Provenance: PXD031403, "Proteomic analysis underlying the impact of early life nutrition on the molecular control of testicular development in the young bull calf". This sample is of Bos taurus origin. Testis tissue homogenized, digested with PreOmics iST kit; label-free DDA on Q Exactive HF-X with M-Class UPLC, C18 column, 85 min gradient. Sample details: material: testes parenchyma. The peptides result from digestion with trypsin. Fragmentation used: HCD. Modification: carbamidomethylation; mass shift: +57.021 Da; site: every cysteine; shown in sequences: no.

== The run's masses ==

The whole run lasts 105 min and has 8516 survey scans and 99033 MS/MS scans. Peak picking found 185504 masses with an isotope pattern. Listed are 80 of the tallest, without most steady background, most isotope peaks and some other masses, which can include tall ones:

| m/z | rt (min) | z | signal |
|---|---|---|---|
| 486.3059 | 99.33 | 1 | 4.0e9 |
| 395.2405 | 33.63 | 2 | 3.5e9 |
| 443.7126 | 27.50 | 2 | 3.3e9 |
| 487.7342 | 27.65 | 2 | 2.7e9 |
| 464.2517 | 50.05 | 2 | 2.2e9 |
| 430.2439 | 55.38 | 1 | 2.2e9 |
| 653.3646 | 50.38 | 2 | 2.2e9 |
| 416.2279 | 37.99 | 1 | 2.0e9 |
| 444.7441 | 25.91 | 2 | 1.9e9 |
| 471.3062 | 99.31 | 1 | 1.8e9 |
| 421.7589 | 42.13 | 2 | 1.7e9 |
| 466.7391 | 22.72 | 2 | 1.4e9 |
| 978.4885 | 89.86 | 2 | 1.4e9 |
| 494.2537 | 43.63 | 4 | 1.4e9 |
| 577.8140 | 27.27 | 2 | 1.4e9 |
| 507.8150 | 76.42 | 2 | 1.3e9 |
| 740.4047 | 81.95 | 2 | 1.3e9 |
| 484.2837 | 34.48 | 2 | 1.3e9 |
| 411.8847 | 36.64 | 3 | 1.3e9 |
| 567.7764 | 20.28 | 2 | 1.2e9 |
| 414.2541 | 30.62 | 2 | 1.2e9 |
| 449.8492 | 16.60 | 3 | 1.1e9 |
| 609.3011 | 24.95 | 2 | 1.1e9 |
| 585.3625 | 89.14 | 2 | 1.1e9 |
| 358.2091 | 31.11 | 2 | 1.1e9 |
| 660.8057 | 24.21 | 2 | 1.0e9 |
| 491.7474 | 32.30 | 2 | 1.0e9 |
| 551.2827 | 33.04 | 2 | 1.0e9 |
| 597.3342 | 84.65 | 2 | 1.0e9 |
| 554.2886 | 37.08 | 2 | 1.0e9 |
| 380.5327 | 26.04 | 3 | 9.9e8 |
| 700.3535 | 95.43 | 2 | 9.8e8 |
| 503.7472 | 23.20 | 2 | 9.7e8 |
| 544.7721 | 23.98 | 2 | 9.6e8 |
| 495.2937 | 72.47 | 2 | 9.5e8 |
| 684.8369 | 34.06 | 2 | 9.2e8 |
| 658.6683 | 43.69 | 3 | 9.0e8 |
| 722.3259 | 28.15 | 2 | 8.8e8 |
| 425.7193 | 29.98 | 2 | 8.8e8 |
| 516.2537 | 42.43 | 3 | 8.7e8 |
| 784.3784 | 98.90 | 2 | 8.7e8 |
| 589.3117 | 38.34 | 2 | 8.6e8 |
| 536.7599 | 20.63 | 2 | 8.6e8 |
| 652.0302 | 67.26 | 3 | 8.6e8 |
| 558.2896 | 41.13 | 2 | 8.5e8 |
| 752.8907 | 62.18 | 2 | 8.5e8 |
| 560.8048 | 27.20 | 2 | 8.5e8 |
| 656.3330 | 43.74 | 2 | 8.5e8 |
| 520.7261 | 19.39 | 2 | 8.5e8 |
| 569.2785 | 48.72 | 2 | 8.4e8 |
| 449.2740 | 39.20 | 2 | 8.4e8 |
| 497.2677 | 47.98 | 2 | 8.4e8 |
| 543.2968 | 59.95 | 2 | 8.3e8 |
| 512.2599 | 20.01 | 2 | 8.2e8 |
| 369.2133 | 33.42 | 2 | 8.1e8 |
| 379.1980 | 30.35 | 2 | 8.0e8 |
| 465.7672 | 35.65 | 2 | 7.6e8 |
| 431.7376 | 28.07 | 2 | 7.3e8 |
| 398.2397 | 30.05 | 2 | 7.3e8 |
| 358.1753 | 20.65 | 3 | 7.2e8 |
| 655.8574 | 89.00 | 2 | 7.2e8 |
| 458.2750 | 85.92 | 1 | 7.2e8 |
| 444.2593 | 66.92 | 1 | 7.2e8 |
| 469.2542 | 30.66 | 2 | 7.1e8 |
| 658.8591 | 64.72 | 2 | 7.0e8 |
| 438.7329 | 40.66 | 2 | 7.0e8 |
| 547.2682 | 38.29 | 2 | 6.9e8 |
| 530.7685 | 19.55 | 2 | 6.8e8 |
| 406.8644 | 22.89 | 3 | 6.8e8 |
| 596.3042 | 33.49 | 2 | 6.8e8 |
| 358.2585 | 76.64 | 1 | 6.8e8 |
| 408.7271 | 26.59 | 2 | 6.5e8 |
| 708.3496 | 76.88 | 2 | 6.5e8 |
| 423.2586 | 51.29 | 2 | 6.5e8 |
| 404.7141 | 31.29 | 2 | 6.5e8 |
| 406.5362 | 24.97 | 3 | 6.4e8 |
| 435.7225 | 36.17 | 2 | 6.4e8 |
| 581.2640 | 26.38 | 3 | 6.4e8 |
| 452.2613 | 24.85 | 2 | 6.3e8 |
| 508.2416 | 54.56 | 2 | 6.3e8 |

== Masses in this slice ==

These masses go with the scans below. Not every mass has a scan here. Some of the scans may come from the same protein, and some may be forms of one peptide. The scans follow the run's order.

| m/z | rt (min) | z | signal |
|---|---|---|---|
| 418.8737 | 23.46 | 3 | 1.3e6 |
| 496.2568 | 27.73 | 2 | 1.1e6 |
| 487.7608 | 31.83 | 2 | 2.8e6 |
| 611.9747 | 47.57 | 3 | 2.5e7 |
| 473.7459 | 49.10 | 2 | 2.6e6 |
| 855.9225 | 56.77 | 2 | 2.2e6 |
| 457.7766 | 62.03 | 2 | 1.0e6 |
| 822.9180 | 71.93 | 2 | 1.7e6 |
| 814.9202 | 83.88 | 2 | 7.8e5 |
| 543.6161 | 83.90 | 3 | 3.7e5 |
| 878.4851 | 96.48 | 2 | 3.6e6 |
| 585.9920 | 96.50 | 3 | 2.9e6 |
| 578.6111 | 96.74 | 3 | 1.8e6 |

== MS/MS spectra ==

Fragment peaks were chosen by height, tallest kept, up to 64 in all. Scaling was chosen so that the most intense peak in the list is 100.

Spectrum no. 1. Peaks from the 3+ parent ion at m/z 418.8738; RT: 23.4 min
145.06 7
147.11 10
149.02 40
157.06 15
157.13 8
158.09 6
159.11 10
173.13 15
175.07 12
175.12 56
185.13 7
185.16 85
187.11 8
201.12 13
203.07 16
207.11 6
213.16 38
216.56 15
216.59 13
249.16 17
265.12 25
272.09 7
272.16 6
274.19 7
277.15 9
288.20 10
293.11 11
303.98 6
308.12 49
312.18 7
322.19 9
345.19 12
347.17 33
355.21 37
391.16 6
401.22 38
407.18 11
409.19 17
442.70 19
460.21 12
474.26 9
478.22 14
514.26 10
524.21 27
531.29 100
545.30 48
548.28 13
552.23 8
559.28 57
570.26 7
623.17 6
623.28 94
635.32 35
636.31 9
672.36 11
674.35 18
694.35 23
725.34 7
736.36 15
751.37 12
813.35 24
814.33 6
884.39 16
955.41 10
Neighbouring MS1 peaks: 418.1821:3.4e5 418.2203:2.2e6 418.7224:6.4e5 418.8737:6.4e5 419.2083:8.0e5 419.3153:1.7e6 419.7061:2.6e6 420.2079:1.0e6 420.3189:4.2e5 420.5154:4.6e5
Match: VSLAAGGEEEHR
Match confidence: probable
Close rivals: none
Source protein: Polymerase (RNA) I polypeptide E, 53kDa (POLR1E, Q3SZ29)
Labelled peaks: {"158.09": "y1-NH3", "159.11": "a2", "175.12": "y1", "187.11": "b2", "312.18": "y2", "407.18": "y7^2", "442.70": "y8^2", "478.22": "y9^2", "570.26": "y4", "813.35": "y7", "884.39": "y8", "955.41": "y9"}
Probably mixed in: SGYLAGDR, 2+, precursor 419.71. Ions: b2 145.06, b3 308.12, y3 347.17, y5 531.29, y6 694.35, y7 751.37

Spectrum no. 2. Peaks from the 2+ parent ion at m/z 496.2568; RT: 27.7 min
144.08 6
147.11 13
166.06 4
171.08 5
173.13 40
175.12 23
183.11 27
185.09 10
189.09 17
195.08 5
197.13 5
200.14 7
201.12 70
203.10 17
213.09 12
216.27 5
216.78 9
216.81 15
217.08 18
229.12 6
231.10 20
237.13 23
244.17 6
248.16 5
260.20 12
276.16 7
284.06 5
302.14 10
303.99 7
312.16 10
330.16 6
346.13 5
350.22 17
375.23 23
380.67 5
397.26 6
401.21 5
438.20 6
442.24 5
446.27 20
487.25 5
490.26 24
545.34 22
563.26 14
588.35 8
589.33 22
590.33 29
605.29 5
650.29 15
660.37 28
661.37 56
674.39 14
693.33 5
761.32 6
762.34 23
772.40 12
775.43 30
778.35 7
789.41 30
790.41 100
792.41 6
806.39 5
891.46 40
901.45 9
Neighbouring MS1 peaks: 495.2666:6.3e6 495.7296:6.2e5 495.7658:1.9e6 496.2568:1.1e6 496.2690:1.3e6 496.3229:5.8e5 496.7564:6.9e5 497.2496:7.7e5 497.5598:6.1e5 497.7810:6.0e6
Match: ESTEELRK
Match confidence: probable
Close rivals: none
Source protein: Coiled-coil domain containing 146 (CCDC146, A0A3Q1MCL2)
Labelled peaks: {"147.11": "y1", "189.09": "a2", "217.08": "b2", "487.25": "precursor-H2O^2", "545.34": "y4", "674.39": "y5", "775.43": "y6"}
Probably mixed in: VTEAVDVTR, 2+, precursor 495.27. Ions: y1 175.12, b2 201.12, y2 276.16, b3 330.16, y3 375.23, b4 401.21, y4 490.26, y5 589.33, y6 660.37, y7 789.41

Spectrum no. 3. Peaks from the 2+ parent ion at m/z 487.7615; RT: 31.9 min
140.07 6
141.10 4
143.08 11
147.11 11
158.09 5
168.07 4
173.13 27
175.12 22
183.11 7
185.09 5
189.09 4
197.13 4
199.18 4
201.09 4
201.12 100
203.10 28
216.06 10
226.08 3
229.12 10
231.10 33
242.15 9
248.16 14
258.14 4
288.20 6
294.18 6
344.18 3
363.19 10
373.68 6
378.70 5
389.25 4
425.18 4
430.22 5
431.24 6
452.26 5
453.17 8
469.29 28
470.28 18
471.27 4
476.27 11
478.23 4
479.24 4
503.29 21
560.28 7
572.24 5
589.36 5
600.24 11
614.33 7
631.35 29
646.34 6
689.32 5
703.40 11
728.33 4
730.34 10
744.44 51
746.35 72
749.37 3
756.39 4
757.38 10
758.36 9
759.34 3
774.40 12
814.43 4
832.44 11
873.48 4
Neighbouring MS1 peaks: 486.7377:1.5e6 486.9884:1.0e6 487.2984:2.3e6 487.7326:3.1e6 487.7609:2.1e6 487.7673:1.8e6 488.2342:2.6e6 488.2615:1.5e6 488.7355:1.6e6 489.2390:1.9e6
Match: AAENIIDTK
Match confidence: probable
Close rivals: none
Source protein: Polymerase (RNA) I polypeptide E, 53kDa (POLR1E, Q3SZ29)
Labelled peaks: {"143.08": "b2", "147.11": "y1", "248.16": "y2", "363.19": "y3", "476.27": "y4", "589.36": "y5", "703.40": "y6", "814.43": "y7-H2O", "832.44": "y7"}
Probably mixed in: DLGEEHFK, 2+, precursor 487.73. Ions: y2 294.18, y3 431.24, y4 560.28, y5 689.32, y6 746.35

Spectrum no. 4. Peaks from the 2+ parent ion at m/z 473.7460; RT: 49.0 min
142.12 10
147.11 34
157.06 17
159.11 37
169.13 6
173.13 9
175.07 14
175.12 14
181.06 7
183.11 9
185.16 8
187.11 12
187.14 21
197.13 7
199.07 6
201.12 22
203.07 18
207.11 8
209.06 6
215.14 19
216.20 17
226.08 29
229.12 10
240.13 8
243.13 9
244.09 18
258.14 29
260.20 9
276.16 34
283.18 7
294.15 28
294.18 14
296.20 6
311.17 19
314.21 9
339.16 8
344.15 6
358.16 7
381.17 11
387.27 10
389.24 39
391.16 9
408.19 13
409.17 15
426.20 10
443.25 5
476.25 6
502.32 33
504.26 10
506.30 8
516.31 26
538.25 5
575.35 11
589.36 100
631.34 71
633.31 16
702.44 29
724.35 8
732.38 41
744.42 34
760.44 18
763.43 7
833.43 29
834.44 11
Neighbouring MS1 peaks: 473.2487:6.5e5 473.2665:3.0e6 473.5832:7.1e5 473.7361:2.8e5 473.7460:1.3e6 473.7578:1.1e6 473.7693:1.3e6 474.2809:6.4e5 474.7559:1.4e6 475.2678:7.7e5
Match: SDIDELVR
Match confidence: confident
Close rivals: none
Source protein: Nesprin-2 (SYNE2, F1MF78)
Labelled peaks: {"175.07": "a2", "175.12": "y1", "203.07": "b2", "387.27": "y3", "516.31": "y4", "631.34": "y5", "744.42": "y6"}

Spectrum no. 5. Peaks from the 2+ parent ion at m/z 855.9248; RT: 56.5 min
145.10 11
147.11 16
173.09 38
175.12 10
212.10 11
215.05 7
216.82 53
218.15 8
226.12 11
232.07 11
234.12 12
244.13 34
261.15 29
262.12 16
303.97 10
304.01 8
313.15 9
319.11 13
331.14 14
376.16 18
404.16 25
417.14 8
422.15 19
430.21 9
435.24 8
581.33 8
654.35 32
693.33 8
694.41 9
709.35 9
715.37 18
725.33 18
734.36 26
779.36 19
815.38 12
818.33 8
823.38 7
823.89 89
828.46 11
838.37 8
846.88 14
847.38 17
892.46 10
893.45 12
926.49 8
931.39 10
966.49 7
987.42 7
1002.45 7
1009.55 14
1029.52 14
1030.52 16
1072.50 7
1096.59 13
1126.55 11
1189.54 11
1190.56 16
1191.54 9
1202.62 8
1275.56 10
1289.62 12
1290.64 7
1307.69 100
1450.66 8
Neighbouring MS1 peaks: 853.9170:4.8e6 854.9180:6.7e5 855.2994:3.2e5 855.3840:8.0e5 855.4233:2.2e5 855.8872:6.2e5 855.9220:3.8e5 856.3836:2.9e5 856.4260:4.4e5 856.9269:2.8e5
Match: TAACPNSSEVLYTVAK
Match confidence: confident
Close rivals: none
Source protein: Nesprin-2 (SYNE2, F1MF78)
Labelled peaks: {"145.10": "a2", "147.11": "y1", "173.09": "b2", "218.15": "y2", "226.12": "b3-H2O", "244.13": "b3", "376.16": "a4", "404.16": "b4", "581.33": "y5", "654.35": "y12^2", "694.41": "y6", "734.36": "y13^2", "1009.55": "y9", "1096.59": "y10", "1275.56": "b12-H2O", "1290.64": "y12-NH3", "1307.69": "y12"}

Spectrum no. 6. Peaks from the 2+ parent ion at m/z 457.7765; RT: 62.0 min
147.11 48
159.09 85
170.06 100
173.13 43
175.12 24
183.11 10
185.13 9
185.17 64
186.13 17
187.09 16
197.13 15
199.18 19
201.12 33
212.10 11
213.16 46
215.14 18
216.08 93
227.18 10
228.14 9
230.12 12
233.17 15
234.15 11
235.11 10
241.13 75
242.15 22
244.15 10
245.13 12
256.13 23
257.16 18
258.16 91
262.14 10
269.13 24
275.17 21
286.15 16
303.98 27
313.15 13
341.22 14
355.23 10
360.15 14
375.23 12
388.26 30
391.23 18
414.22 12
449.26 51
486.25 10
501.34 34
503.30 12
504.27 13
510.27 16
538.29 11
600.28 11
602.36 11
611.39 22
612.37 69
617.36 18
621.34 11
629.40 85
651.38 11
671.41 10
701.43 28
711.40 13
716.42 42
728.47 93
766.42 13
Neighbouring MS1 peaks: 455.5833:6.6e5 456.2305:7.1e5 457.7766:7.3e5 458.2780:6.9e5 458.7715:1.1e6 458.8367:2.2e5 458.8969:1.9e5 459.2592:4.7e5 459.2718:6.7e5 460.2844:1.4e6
Match: WVQLLQK
Match confidence: confident
Close rivals: none
Source protein: Nesprin-2 (SYNE2, F1MF78)
Labelled peaks: {"147.11": "y1", "159.09": "W immonium", "257.16": "y2-H2O", "258.16": "a2", "275.17": "y2", "286.15": "b2", "341.22": "int. VQL", "355.23": "int. QLL", "388.26": "y3", "414.22": "b3", "449.26": "precursor-NH3^2", "501.34": "y4", "510.27": "b4-NH3", "612.37": "y5-NH3", "629.40": "y5", "728.47": "y6"}
Probably mixed in: SLVIELDK, 2+, precursor 458.77. Ions: b2 201.12, y2 262.14, y3 375.23, y4 504.27, y5 617.36, y6 716.42

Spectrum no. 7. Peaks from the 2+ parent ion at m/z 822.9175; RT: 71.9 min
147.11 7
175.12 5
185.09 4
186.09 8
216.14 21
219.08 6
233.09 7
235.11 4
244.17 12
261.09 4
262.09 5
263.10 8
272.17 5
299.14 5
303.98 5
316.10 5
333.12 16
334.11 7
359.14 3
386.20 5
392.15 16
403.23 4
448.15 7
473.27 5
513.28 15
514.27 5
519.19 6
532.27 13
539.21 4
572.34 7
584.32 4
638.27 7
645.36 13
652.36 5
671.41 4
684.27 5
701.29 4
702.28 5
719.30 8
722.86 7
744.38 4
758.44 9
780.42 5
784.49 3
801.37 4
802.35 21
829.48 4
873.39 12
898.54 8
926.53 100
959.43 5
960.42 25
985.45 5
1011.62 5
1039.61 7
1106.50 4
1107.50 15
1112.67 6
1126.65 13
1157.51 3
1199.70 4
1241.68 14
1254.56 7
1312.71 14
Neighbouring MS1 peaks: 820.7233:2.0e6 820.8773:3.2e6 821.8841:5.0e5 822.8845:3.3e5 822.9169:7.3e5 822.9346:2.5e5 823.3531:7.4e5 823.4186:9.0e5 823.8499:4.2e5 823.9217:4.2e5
Match: ANM(+15.99)ADSLPALLEQQK
Match confidence: confident
Close rivals: none
Source protein: Nesprin-2 (SYNE2, F1MF78)
Labelled peaks: {"147.11": "y1", "186.09": "b2", "219.08": "int. M(+15.99)A", "262.09": "int. NM(+15.99)", "316.10": "b3-NH3", "333.12": "b3", "334.11": "int. M(+15.99)AD", "386.20": "y3-NH3", "403.23": "y3", "448.15": "int. NM(+15.99)AD", "514.27": "y4-H2O", "519.19": "b5", "532.27": "y4", "645.36": "y5", "652.36": "int. PALLEQ", "701.29": "b7-H2O", "702.28": "b7-NH3", "719.30": "b7", "758.44": "y6", "829.48": "y7", "926.53": "y8", "1039.61": "y9", "1126.65": "y10", "1241.68": "y11", "1312.71": "y12"}

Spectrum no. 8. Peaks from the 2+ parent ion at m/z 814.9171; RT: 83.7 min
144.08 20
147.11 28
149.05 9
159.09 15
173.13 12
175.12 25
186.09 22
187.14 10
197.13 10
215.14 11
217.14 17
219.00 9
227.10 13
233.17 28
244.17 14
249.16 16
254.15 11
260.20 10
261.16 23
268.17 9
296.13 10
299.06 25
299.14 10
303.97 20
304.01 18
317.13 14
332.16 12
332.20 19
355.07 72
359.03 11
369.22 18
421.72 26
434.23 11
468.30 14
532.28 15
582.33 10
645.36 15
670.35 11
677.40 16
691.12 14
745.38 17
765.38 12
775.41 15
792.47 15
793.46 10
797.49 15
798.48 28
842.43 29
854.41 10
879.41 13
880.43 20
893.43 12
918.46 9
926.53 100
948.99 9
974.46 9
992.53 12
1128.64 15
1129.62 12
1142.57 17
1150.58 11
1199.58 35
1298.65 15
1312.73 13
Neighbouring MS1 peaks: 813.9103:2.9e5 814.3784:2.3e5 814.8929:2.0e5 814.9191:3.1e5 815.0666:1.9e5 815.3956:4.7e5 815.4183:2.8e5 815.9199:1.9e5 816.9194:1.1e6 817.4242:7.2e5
Compared with scan 7, this peptide measures about 16.00 Da lighter. The peaks in common include that scan's b2, y1, y4, y5, y8 and y12. Moved by the same mass: that scan's b3 to 317.13.
Match: ANMADSLPALLEQQK
Match confidence: probable
Close rivals: none
Source protein: Nesprin-2 (SYNE2, F1MF78)
Labelled peaks: {"147.11": "y1", "186.09": "b2", "317.13": "b3", "532.28": "y4", "645.36": "y5", "926.53": "y8", "1312.73": "y12"}

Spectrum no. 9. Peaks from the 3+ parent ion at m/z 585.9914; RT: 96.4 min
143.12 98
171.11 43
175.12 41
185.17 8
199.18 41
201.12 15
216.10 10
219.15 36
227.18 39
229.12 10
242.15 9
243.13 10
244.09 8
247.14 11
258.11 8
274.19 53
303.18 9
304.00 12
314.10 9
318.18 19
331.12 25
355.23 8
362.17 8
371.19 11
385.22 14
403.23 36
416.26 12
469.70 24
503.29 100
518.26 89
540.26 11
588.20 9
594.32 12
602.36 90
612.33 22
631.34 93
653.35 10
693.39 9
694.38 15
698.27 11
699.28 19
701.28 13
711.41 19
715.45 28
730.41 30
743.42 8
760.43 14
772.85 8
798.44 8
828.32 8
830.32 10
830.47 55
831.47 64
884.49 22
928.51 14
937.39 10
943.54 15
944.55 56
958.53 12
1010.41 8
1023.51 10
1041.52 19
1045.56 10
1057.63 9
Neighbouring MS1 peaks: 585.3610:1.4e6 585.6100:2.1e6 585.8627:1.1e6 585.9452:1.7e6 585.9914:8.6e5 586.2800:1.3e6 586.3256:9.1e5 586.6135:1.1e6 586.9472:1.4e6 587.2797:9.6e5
Match: QLLEQVSQDLVSLQR
Match confidence: confident
Close rivals: none
Source protein: Nesprin-2 (SYNE2, F1MF78)
Labelled peaks: {"175.12": "y1", "242.15": "b2", "303.18": "y2", "331.12": "int. SQD", "355.23": "b3", "371.19": "int. LEQ", "416.26": "y3", "503.29": "y4", "594.32": "b5-H2O", "602.36": "y5", "612.33": "b5", "693.39": "b6-H2O", "694.38": "b6-NH3", "711.41": "b6", "715.45": "y6", "798.44": "b7", "830.47": "y7", "958.53": "y8", "1023.51": "b9-H2O", "1041.52": "b9", "1045.56": "y9"}

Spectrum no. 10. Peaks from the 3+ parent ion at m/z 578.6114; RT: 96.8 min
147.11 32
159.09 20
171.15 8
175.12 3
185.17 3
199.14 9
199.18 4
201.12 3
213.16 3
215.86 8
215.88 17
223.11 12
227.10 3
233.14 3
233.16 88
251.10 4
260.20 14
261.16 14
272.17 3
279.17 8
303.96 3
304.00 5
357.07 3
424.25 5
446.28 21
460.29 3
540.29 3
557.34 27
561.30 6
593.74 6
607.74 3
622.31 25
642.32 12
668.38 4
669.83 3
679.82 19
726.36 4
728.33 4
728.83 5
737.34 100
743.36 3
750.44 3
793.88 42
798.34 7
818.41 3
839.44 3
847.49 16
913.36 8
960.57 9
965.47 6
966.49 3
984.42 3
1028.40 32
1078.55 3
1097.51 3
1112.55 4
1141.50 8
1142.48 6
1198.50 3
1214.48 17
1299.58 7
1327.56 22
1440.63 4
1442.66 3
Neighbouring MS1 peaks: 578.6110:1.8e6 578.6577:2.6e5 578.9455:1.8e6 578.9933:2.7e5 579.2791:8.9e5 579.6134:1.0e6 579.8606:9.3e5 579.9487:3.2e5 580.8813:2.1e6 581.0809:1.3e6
Match: FLDDYSRFEDWLK
Match confidence: confident
Close rivals: none
Source protein: Nesprin-2 (SYNE2, F1MF78)
Labelled peaks: {"147.11": "y1", "159.09": "W immonium", "223.11": "int. YS-CO", "233.16": "a2", "251.10": "int. YS", "260.20": "y2", "261.16": "b2", "446.28": "y3", "561.30": "y4", "622.31": "y9^2", "679.82": "y10^2", "728.33": "y11-H2O^2", "728.83": "y11-H2O^2 iso1", "737.34": "y11^2", "793.88": "y12^2"}

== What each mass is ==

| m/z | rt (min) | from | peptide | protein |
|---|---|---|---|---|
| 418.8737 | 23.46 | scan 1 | VSLAAGGEEEHR | POLR1E |
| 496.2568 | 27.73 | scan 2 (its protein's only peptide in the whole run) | ESTEELRK | CCDC146 (rests on one peptide) |
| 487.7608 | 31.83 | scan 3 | AAENIIDTK | POLR1E |
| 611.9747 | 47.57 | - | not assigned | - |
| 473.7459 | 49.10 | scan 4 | SDIDELVR | SYNE2 |
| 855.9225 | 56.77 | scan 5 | TAACPNSSEVLYTVAK | SYNE2 |
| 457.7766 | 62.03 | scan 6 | WVQLLQK | SYNE2 |
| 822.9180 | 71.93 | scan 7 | ANM(+15.99)ADSLPALLEQQK | SYNE2 |
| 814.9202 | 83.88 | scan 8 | ANMADSLPALLEQQK | SYNE2 |
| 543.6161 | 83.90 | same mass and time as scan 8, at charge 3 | ANMADSLPALLEQQK | SYNE2 |
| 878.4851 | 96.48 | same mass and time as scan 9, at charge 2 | QLLEQVSQDLVSLQR | SYNE2 |
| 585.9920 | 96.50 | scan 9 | QLLEQVSQDLVSLQR | SYNE2 |
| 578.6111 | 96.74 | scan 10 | FLDDYSRFEDWLK | SYNE2 |

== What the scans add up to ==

- Scans 1 and 3: 2 peptides of Polymerase (RNA) I polypeptide E, 53kDa (POLR1E, Q3SZ29). These scans cover residues 171-179 and 384-395 of its 419 residues.
- Scans 4, 5, 6, 7, 8, 9 and 10: 6 peptides of Nesprin-2 (SYNE2, F1MF78). These scans cover residues 5611-5617, 5624-5638, 5699-5706, 6147-6159, 6164-6179 and 6786-6800 of its 6920 residues.